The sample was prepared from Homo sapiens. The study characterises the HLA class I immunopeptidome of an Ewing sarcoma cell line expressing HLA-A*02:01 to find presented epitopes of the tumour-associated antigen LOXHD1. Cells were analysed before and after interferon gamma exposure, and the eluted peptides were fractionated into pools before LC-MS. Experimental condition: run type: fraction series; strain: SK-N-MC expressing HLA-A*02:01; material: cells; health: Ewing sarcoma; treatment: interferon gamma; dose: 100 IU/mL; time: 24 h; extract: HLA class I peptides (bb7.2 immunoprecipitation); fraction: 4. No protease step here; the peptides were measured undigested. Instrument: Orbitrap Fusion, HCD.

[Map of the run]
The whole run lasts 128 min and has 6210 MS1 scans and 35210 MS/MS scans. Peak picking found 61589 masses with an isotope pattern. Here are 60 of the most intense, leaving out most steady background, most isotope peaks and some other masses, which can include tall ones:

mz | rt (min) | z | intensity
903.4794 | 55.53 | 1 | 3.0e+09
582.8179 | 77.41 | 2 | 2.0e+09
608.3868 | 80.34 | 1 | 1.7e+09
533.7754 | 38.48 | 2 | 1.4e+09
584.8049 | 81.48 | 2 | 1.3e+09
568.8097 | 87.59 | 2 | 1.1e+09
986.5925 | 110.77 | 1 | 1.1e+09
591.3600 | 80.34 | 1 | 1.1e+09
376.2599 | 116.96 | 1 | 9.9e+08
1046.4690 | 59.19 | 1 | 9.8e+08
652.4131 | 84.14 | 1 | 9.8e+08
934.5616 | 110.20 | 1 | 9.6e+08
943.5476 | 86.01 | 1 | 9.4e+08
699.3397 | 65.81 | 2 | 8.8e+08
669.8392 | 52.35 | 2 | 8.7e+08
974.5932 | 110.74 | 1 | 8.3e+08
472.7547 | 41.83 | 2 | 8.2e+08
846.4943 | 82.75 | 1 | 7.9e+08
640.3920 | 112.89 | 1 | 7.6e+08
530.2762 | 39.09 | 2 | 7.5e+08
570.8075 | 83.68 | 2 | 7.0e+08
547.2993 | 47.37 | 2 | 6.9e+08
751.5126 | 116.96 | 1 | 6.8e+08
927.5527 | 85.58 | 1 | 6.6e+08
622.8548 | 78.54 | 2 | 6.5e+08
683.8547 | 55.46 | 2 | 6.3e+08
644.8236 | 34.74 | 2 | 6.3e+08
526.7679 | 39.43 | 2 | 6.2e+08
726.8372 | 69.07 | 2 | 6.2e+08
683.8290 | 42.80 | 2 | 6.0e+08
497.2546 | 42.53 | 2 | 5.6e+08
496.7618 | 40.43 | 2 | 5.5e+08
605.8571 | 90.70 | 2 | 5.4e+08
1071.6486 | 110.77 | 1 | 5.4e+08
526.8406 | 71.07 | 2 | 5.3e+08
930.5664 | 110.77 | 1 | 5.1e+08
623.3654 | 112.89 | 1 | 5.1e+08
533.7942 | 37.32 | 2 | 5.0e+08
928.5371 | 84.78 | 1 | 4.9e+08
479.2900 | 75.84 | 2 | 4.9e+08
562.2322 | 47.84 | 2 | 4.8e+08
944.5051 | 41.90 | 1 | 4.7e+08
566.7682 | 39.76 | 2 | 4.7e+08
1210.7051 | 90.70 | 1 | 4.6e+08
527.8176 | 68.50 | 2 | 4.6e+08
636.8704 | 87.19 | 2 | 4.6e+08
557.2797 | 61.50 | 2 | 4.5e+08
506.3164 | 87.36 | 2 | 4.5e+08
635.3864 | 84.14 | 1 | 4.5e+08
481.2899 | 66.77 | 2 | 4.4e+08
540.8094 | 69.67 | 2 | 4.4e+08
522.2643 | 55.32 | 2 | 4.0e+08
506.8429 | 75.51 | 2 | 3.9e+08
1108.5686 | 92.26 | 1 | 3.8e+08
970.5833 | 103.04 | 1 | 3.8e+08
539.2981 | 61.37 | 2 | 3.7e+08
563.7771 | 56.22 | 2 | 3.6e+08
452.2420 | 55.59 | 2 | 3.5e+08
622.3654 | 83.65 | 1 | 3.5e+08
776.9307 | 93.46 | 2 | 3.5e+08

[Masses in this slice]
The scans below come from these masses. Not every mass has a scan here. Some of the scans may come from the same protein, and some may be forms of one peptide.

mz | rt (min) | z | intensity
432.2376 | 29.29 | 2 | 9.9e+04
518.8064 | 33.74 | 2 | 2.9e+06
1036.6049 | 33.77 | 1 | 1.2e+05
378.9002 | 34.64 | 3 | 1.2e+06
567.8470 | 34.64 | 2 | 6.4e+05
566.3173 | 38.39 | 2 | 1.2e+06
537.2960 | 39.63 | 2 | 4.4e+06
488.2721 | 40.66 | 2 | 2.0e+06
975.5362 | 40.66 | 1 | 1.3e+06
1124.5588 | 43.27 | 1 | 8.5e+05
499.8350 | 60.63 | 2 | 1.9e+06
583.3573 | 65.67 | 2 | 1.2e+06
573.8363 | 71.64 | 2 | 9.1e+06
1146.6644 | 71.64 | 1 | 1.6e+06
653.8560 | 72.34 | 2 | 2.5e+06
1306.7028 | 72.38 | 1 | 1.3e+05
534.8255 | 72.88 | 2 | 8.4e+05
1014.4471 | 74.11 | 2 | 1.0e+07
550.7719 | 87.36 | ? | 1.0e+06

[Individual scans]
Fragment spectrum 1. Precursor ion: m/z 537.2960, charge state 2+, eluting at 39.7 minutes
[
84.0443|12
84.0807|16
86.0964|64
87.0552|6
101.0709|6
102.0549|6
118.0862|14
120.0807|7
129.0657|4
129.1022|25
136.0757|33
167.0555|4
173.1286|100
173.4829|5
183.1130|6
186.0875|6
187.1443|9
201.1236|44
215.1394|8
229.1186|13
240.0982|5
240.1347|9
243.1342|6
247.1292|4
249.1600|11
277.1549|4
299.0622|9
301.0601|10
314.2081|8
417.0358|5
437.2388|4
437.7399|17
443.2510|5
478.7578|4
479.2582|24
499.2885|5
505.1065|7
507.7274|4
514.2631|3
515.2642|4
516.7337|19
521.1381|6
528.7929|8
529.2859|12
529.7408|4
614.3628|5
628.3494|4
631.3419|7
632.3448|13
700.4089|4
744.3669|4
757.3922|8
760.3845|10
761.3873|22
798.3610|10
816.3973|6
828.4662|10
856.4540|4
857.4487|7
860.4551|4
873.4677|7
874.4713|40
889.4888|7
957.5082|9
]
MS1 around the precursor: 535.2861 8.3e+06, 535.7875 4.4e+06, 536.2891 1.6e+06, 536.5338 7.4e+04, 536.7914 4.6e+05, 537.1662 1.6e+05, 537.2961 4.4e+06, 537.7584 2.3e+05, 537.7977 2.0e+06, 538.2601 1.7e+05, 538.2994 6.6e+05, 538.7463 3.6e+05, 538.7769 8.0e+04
Fragment matches: 118.0862 y1 | 247.1292 y2 | 631.3419 y5 | 760.3845 y6 | 873.4677 y7 | 437.2388 y7²⁺ | 201.1236 b2 | 314.2081 b3 | 443.2510 b4 | 478.7578 b8²⁺ | 229.1186 y2-H2O | 183.1130 b2-H2O | 173.1286 a2 | 499.2885 LEKQ internal | 514.2631 EKQQ internal | 84.0443 immonium E-H2O | 84.0807 immonium K-NH3 | 86.0964 immonium L/I | 101.0709 immonium Q | 102.0549 immonium E
Peptide call: SLLEKQQEV
Confidence: fairly high, 95%
From: Zinc finger protein 23 (ZNF23, P17027)

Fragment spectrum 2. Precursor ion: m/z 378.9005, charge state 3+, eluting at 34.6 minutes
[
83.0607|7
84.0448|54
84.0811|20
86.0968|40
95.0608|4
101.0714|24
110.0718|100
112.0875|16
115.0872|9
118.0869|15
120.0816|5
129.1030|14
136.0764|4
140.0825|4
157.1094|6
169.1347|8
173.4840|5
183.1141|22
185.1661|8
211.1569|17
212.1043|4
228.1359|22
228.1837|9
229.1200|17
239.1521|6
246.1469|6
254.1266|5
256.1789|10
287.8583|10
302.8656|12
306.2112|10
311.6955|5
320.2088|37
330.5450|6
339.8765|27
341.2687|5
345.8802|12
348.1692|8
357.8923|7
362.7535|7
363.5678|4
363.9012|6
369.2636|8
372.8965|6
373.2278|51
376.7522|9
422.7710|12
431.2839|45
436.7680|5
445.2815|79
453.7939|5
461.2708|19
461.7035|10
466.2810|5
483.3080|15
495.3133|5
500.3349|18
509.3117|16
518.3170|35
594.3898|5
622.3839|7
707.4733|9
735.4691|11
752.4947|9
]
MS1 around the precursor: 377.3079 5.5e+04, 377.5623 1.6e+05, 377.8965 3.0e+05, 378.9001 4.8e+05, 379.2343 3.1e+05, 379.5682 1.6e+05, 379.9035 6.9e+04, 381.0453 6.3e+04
Fragment matches: 118.0869 y1 | 246.1469 y2 | 256.1789 b2 | 369.2636 b3 | 483.3080 b4 | 320.2088 b5²⁺ | 752.4947 b6 | 376.7522 b6²⁺ | 445.2815 b7²⁺ | 509.3117 b8²⁺ | 228.1359 y2-H2O | 229.1200 y2-NH3 | 239.1521 b2-NH3 | 120.0816 b2-NH3²⁺ | 466.2810 b4-NH3 | 622.3839 b5-NH3 | 311.6955 b5-NH3²⁺ | 735.4691 b6-NH3 | 436.7680 b7-NH3²⁺ | 228.1837 a2 | 341.2687 a3 | 372.8965 precursor-H2O³⁺ | 373.2278 precursor-NH3³⁺ | 84.0448 immonium Q-NH3 | 86.0968 immonium L/I | 101.0714 immonium Q | 110.0718 immonium H | 112.0875 immonium R-NH3
Peptide call: RVLNRLHQV
Confidence: high, 99%
From: TCF3 fusion partner (TFPT, P0C1Z6)

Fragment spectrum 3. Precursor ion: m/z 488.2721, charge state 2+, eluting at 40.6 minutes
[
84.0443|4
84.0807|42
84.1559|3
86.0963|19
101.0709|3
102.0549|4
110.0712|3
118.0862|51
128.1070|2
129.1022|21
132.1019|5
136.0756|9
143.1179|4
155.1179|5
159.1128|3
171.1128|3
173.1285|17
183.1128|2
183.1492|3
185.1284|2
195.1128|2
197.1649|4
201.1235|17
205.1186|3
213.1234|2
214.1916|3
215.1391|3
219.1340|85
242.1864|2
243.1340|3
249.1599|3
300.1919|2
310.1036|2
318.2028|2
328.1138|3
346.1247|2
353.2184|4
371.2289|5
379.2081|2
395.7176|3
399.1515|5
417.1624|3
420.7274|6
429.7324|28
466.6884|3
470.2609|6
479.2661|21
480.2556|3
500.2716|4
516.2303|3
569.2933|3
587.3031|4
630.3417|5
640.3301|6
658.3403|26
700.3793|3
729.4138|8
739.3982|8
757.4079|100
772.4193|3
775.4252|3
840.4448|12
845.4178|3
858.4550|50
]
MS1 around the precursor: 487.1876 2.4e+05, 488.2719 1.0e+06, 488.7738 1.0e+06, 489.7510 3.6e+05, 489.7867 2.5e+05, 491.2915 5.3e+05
Fragment matches: 118.0862 y1 | 219.1340 y2 | 318.2028 y3 | 242.1864 b2 | 371.2289 b3 | 500.2716 b4 | 587.3031 b5 | 658.3403 b6 | 757.4079 b7 | 379.2081 b7²⁺ | 858.4550 b8 | 429.7324 b8²⁺ | 201.1235 y2-H2O | 300.1919 y3-H2O | 353.2184 b3-H2O | 569.2933 b5-H2O | 640.3301 b6-H2O | 739.3982 b7-H2O | 840.4448 b8-H2O | 420.7274 b8-H2O²⁺ | 214.1916 a2 | 630.3417 a6 | 729.4138 a7 | 479.2661 precursor-H2O²⁺ | 143.1179 AV-CO internal | 171.1128 AV internal | 215.1391 LE-CO internal | 243.1340 LE internal | 328.1138 EES-H2O internal | 346.1247 EES internal | 417.1624 EESA internal | 84.0443 immonium E-H2O | 84.0807 immonium K-NH3 | 86.0963 immonium L/I | 102.0549 immonium E
Peptide call: KLEESAVTV
Confidence: high, 99%
From: Methionine adenosyltransferase 2 subunit beta (MAT2B, Q9NZL9)

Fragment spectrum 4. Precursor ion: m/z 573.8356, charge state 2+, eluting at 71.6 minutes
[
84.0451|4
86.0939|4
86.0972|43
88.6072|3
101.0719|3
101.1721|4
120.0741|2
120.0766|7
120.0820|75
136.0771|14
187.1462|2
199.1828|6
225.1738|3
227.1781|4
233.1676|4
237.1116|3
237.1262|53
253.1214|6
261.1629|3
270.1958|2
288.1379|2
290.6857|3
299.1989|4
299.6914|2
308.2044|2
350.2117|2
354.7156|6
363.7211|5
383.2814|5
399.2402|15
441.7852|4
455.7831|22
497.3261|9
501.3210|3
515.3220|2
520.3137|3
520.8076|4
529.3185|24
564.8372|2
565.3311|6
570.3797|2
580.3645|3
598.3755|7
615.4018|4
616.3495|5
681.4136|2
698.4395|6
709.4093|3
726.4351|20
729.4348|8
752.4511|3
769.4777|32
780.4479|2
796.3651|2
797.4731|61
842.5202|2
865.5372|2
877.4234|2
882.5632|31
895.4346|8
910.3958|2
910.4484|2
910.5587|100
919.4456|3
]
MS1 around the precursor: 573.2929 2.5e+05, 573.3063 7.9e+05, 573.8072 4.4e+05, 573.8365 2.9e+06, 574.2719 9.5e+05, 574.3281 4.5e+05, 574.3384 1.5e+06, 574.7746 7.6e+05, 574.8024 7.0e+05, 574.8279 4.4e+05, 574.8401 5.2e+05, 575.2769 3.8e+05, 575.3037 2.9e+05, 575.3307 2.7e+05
Fragment matches: 237.1262 y2 | 350.2117 y3 | 270.1958 b2 | 383.2814 b3 | 497.3261 b4 | 598.3755 b5 | 299.6914 b5²⁺ | 726.4351 b6 | 363.7211 b6²⁺ | 797.4731 b7 | 399.2402 b7²⁺ | 910.5587 b8 | 455.7831 b8²⁺ | 529.3185 b9²⁺ | 580.3645 b5-H2O | 290.6857 b5-H2O²⁺ | 709.4093 b6-NH3 | 354.7156 b6-H2O²⁺ | 780.4479 b7-NH3 | 520.3137 b9-H2O²⁺ | 520.8076 b9-NH3²⁺ | 570.3797 a5 | 698.4395 a6 | 769.4777 a7 | 882.5632 a8 | 564.8372 precursor-H2O²⁺ | 565.3311 precursor-NH3²⁺ | 199.1828 LI-CO internal | 227.1781 LI internal | 233.1676 IF-CO internal | 261.1629 IF internal | 84.0451 immonium Q-NH3 | 86.0972 immonium L/I | 101.0719 immonium Q | 120.0820 immonium F
Peptide call: RLINTQAIFA
Confidence: high, 99%
From: Deoxyhypusine synthase (DHPS, P49366)

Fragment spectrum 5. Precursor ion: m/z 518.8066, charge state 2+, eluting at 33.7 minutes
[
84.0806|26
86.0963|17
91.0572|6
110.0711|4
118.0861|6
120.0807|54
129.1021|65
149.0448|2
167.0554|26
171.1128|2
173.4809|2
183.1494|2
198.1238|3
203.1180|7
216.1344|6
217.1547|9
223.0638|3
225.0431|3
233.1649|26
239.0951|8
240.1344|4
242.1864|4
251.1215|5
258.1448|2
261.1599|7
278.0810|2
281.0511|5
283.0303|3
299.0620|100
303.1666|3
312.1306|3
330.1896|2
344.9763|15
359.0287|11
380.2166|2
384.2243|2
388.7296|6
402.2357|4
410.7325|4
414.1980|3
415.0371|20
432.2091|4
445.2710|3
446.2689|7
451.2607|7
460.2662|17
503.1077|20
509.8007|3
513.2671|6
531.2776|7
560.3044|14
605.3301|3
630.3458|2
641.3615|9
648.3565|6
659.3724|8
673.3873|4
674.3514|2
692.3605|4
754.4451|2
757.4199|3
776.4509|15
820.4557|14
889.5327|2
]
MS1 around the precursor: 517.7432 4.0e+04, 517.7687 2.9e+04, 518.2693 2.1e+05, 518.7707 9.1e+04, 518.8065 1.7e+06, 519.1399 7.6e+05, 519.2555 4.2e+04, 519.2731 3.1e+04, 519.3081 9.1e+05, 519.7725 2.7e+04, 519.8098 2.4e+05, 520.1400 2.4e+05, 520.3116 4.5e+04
Fragment matches: 118.0861 y1 | 217.1547 y2 | 648.3565 y6 | 776.4509 y7 | 388.7296 y7²⁺ | 889.5327 y8 | 445.2710 y8²⁺ | 261.1599 b2 | 605.3301 b5 | 303.1666 b5²⁺ | 692.3605 b6 | 820.4557 b7 | 410.7325 b7²⁺ | 460.2662 b8²⁺ | 630.3458 y6-H2O | 380.2166 y7-NH3²⁺ | 674.3514 b6-H2O | 451.2607 b8-H2O²⁺ | 233.1649 a2 | 509.8007 precursor-H2O²⁺ | 402.2357 SSKV internal | 432.2091 KESS internal | 84.0806 immonium K-NH3 | 86.0963 immonium L/I | 120.0807 immonium F
Peptide call: FLKESSKVV
Confidence: high, 99%
From: Pre-rRNA-processing protein TSR1 homolog (TSR1, Q2NL82)

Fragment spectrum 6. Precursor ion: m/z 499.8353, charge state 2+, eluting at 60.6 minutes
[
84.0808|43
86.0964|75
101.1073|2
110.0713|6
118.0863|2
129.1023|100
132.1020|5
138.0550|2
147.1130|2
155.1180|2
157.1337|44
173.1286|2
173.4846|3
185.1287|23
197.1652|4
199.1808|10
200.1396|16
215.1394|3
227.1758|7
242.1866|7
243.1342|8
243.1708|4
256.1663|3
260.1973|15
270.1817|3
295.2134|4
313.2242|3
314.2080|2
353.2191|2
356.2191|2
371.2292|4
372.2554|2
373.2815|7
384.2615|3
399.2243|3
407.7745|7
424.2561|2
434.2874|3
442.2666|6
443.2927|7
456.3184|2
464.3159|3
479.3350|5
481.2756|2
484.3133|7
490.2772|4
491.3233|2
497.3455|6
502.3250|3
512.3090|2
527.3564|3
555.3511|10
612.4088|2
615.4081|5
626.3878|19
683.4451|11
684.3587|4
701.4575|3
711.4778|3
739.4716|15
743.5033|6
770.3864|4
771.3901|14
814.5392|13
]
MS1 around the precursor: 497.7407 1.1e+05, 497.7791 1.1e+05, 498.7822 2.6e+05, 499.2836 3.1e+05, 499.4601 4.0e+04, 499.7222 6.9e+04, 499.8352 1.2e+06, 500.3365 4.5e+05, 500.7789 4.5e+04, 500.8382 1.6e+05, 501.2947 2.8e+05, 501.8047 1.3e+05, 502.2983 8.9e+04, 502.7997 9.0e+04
Fragment matches: 132.1020 y1 | 260.1973 y2 | 373.2815 y3 | 502.3250 y4 | 615.4081 y5 | 743.5033 y6 | 372.2554 y6²⁺ | 814.5392 y7 | 407.7745 y7²⁺ | 464.3159 y8²⁺ | 185.1287 b2 | 256.1663 b3 | 384.2615 b4 | 497.3455 b5 | 626.3878 b6 | 739.4716 b7 | 434.2874 b8²⁺ | 242.1866 y2-H2O | 243.1708 y2-NH3 | 484.3133 y4-H2O | 479.3350 b5-H2O | 157.1337 a2 | 711.4778 a7 | 491.3233 precursor-NH3²⁺ | 200.1396 AK internal | 215.1394 IE-CO internal | 243.1342 IE internal | 313.2242 LAK internal | 353.2191 KIE-H2O internal | 356.2191 IEI internal | 371.2292 KIE internal | 442.2666 AKIE internal | 84.0808 immonium K-NH3 | 86.0964 immonium L/I | 101.1073 immonium K
Peptide call: ALAKIEIKL
Confidence: high, 99%
From: Cytochrome b-c1 complex subunit Rieske, mitochondrial (UQCRFS1, P47985) (or a close relative)

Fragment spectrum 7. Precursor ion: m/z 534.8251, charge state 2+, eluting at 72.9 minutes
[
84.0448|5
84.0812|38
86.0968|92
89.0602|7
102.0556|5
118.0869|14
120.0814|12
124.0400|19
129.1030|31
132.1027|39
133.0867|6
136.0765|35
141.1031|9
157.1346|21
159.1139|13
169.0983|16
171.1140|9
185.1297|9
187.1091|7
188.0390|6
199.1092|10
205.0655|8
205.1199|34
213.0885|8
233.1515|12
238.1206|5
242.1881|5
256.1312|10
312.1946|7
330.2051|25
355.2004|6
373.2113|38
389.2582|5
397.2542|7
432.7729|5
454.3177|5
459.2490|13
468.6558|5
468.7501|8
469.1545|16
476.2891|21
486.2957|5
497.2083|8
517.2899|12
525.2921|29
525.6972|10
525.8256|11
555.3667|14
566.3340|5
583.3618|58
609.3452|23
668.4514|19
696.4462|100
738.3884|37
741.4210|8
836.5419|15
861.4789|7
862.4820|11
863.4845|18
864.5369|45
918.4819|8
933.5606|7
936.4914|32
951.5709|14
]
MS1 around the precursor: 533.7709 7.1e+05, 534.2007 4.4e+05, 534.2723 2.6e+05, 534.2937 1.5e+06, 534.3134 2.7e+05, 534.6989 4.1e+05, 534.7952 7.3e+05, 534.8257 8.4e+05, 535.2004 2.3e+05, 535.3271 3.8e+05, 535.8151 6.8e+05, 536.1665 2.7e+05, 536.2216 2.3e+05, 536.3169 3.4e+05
Fragment matches: 118.0869 y1 | 205.1199 y2 | 373.2113 y4 | 486.2957 y5 | 454.3177 b4 | 583.3618 b5 | 696.4462 b6 | 397.2542 b7²⁺ | 864.5369 b8 | 432.7729 b8²⁺ | 951.5709 b9 | 476.2891 b9²⁺ | 187.1091 y2-H2O | 355.2004 y4-H2O | 566.3340 b5-NH3 | 933.5606 b9-H2O | 555.3667 a5 | 668.4514 a6 | 836.5419 a8 | 525.8256 precursor-H2O²⁺ | 141.1031 PA-CO internal | 157.1346 LA-CO internal | 169.0983 PA internal | 185.1297 LA internal | 238.1206 PAS-H2O internal | 256.1312 PAS internal | 84.0448 immonium E-H2O | 86.0968 immonium L/I | 102.0556 immonium E
Peptide call: RLLAELPASV
Confidence: high, 99%
From: Flotillin-2 (FLOT2, Q14254)
Apparently also in the isolation window: KLFGYEPTI, 2+, precursor 534.29. Ions: 132.1027 y1 | 233.1515 y2 | 242.1881 b2 | 330.2051 y3 | 389.2582 b3 | 459.2490 y4 | 609.3452 b5 | 738.3884 b6 | 936.4914 b8

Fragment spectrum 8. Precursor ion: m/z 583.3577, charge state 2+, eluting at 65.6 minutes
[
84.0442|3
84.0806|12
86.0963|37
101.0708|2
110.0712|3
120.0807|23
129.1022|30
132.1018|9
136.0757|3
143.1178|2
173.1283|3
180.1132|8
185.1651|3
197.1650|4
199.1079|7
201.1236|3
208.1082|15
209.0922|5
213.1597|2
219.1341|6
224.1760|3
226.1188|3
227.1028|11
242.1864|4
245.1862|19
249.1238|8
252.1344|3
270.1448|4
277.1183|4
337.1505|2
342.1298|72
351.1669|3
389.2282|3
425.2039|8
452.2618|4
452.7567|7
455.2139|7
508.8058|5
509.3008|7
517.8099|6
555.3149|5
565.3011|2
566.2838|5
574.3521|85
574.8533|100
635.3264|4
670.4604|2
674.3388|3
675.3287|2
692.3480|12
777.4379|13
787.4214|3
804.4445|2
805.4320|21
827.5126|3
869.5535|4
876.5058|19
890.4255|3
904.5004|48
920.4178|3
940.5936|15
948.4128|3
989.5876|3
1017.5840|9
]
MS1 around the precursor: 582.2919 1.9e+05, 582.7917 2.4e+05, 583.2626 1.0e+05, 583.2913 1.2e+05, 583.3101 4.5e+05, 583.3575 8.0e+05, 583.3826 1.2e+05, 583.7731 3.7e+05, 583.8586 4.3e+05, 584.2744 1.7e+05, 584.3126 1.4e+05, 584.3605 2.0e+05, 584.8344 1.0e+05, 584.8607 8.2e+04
Fragment matches: 132.1018 y1 | 245.1862 y2 | 670.4604 y6 | 869.5535 y8 | 940.5936 y9 | 226.1188 b2 | 517.8099 b10²⁺ | 208.1082 b2-H2O | 209.0922 b2-NH3 | 351.1669 b4-NH3 | 635.3264 b6-NH3 | 692.3480 b7-NH3 | 804.4445 b8-H2O | 805.4320 b8-NH3 | 904.5004 b9-NH3 | 452.2618 b9-H2O²⁺ | 452.7567 b9-NH3²⁺ | 1017.5840 b10-NH3 | 508.8058 b10-H2O²⁺ | 509.3008 b10-NH3²⁺ | 101.0708 a1 | 574.3521 precursor-H2O²⁺ | 185.1651 LV-CO internal | 213.1597 LV internal | 84.0442 immonium Q-NH3 | 86.0963 immonium L/I | 574.8533 precursor-H2O²⁺ isotope
Peptide call: QPAAQRGLVLL
Confidence: high, 99%
From: Ribonucleases P/MRP protein subunit POP1 (POP1, Q99575)

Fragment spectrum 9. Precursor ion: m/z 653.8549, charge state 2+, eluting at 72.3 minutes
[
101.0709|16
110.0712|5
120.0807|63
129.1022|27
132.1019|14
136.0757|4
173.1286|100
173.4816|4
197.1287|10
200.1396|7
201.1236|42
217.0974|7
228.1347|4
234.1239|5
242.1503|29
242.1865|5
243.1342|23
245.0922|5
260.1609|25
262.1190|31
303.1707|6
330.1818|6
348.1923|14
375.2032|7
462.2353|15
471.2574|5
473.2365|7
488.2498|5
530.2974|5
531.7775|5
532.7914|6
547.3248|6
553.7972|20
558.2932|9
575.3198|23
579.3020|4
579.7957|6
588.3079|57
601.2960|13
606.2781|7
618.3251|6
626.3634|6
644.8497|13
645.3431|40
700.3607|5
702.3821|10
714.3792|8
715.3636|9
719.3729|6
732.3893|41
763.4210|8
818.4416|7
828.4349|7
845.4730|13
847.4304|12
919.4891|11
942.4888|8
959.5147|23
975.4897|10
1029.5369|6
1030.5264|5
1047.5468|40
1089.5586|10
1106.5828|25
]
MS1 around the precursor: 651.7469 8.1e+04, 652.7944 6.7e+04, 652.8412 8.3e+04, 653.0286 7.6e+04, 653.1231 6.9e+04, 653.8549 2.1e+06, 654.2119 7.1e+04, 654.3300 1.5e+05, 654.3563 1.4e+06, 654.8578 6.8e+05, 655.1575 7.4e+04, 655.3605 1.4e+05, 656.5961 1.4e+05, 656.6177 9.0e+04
Fragment matches: 132.1019 y1 | 260.1609 y2 | 732.3893 y6 | 845.4730 y7 | 959.5147 y8 | 1106.5828 y9 | 553.7972 y9²⁺ | 201.1236 b2 | 348.1923 b3 | 462.2353 b4 | 575.3198 b5 | 818.4416 b7 | 919.4891 b8 | 1047.5468 b9 | 588.3079 b10²⁺ | 242.1503 y2-H2O | 243.1342 y2-NH3 | 471.2574 y4-H2O | 714.3792 y6-H2O | 715.3636 y6-NH3 | 942.4888 y8-NH3 | 1089.5586 y9-NH3 | 330.1818 b3-H2O | 558.2932 b5-NH3 | 1029.5369 b9-H2O | 1030.5264 b9-NH3 | 579.3020 b10-H2O²⁺ | 579.7957 b10-NH3²⁺ | 173.1286 a2 | 547.3248 a5 | 644.8497 precursor-H2O²⁺ | 645.3431 precursor-NH3²⁺ | 200.1396 NI-CO internal | 228.1347 NI internal | 234.1239 FN-CO internal | 242.1865 IK internal | 262.1190 FN internal | 375.2032 LFN internal | 473.2365 KDTQ internal | 101.0709 immonium Q | 120.0807 immonium F
Peptide call: SLFNIKDTQQL
Confidence: high, 99%
From: Zinc finger protein 40 (HIVEP1, P15822)

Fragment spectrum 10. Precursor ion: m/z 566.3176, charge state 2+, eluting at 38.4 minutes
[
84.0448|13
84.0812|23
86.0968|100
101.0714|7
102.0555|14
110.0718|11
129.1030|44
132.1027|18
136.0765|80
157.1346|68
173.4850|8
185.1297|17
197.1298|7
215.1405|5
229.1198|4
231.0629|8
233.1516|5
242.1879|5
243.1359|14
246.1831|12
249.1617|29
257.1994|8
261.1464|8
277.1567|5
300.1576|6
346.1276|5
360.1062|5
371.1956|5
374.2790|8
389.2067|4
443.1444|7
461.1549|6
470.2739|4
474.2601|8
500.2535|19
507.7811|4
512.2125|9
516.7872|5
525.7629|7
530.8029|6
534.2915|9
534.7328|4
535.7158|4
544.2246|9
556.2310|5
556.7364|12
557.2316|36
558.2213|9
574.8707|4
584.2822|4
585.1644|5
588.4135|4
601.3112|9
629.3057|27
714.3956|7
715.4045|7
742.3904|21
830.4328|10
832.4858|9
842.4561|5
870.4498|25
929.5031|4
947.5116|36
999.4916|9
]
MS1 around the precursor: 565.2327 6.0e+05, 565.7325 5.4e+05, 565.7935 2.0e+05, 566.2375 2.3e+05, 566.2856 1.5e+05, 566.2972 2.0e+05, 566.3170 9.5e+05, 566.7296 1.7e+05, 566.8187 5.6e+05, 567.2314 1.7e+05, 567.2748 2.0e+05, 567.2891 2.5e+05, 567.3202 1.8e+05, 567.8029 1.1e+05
Fragment matches: 246.1831 y2 | 374.2790 y3 | 588.4135 y5 | 832.4858 y7 | 947.5116 y8 | 474.2601 y8²⁺ | 530.8029 y9²⁺ | 185.1297 b2 | 300.1576 b3 | 544.2246 b5 | 507.7811 b9²⁺ | 929.5031 y8-H2O | 157.1346 a2 | 346.1276 DET internal | 360.1062 DDE internal | 461.1549 DDET internal | 84.0448 immonium E-H2O | 84.0812 immonium K-NH3 | 86.0968 immonium L/I | 102.0555 immonium E
Peptide call: ALDDETLKKV
Confidence: high, 99%
From: Coiled-coil domain-containing protein 106 (CCDC106, Q9BWC9)

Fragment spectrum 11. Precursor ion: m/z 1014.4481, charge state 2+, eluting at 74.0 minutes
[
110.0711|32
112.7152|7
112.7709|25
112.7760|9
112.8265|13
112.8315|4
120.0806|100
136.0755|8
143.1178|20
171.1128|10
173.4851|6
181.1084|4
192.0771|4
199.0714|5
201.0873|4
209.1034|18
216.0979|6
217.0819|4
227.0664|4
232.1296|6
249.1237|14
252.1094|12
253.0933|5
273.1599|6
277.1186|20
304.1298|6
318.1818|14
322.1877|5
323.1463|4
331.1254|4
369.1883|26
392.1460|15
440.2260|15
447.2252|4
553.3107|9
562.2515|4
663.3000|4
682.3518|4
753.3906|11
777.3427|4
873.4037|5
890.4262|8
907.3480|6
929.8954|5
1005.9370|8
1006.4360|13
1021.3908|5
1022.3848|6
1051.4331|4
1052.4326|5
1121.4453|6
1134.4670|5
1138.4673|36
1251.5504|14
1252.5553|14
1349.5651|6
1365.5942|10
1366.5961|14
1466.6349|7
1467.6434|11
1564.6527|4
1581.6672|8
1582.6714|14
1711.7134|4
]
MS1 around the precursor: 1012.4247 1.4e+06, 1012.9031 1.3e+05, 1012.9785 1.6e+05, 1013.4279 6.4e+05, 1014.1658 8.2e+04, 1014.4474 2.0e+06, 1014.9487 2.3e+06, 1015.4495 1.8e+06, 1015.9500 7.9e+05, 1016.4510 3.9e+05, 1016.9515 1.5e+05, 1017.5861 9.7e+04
Fragment matches: none
Peptide call: not identified

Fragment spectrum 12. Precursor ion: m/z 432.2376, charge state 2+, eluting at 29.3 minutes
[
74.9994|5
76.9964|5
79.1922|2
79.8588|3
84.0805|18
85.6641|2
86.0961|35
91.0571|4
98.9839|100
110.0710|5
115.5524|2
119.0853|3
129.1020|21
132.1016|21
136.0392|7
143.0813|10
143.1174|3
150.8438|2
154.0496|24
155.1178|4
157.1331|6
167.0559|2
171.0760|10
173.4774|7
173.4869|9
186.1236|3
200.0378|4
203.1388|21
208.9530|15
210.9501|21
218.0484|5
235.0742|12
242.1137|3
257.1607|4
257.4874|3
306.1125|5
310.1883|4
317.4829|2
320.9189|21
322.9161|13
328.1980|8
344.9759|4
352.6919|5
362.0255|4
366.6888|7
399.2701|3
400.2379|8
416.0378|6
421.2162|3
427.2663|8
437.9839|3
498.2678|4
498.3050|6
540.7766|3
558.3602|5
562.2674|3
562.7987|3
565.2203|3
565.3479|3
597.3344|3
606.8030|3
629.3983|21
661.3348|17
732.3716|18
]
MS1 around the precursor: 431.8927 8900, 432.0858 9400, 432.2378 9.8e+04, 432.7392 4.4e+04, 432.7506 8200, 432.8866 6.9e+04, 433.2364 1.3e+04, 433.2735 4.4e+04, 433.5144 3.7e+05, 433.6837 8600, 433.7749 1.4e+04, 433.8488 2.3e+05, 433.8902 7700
Fragment matches: 132.1016 y1 | 203.1388 y2 | 558.3602 y6 | 629.3983 y7 | 235.0742 b2 | 306.1125 b3 | 562.2674 b6 | 661.3348 b7 | 732.3716 b8 | 366.6888 b8²⁺ | 171.0760 b2-CH4SO | 242.1137 b3-CH4SO | 498.2678 b6-CH4SO | 597.3344 b7-CH4SO | 400.2379 precursor-CH4SO²⁺ | 257.1607 AGK internal | 328.1980 AGKA internal | 84.0805 immonium K-NH3 | 86.0961 immonium L/I
Peptide call: SM(ox)AGKAVAI
Confidence: high, 99%
From: Zinc finger protein 40 (HIVEP1, P15822)

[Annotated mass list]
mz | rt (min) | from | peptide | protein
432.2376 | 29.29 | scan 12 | SM(ox)AGKAVAI | HIVEP1
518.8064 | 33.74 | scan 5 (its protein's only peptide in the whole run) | FLKESSKVV | TSR1 (rests on one peptide)
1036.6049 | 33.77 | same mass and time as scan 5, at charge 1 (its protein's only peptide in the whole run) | FLKESSKVV | TSR1 (rests on one peptide)
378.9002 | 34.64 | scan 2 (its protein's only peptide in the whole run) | RVLNRLHQV | TFPT (rests on one peptide)
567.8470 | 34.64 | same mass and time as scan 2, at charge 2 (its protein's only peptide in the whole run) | RVLNRLHQV | TFPT (rests on one peptide)
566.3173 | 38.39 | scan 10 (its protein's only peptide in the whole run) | ALDDETLKKV | CCDC106 (rests on one peptide)
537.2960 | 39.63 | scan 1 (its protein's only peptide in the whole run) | SLLEKQQEV | ZNF23 (rests on one peptide)
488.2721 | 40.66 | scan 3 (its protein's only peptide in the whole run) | KLEESAVTV | MAT2B (rests on one peptide)
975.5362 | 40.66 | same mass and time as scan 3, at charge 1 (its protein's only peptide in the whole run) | KLEESAVTV | MAT2B (rests on one peptide)
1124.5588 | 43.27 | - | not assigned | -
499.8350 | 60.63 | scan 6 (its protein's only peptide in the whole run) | ALAKIEIKL | UQCRFS1 (or a close relative) (rests on one peptide)
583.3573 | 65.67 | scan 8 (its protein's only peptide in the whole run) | QPAAQRGLVLL | POP1 (rests on one peptide)
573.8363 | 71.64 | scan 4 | RLINTQAIFA | DHPS
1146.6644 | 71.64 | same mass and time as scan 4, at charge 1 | RLINTQAIFA | DHPS
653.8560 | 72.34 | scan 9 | SLFNIKDTQQL | HIVEP1
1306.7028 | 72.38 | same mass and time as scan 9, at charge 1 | SLFNIKDTQQL | HIVEP1
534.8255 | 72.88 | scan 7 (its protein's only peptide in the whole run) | RLLAELPASV | FLOT2 (rests on one peptide)
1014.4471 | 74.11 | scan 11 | not assigned | -
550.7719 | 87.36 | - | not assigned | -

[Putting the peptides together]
- Scans 9 and 12: 2 peptides of Zinc finger protein 40 (HIVEP1, P15822). These scans cover residues 1921-1931 and 2316-2324 of its 2718 residues.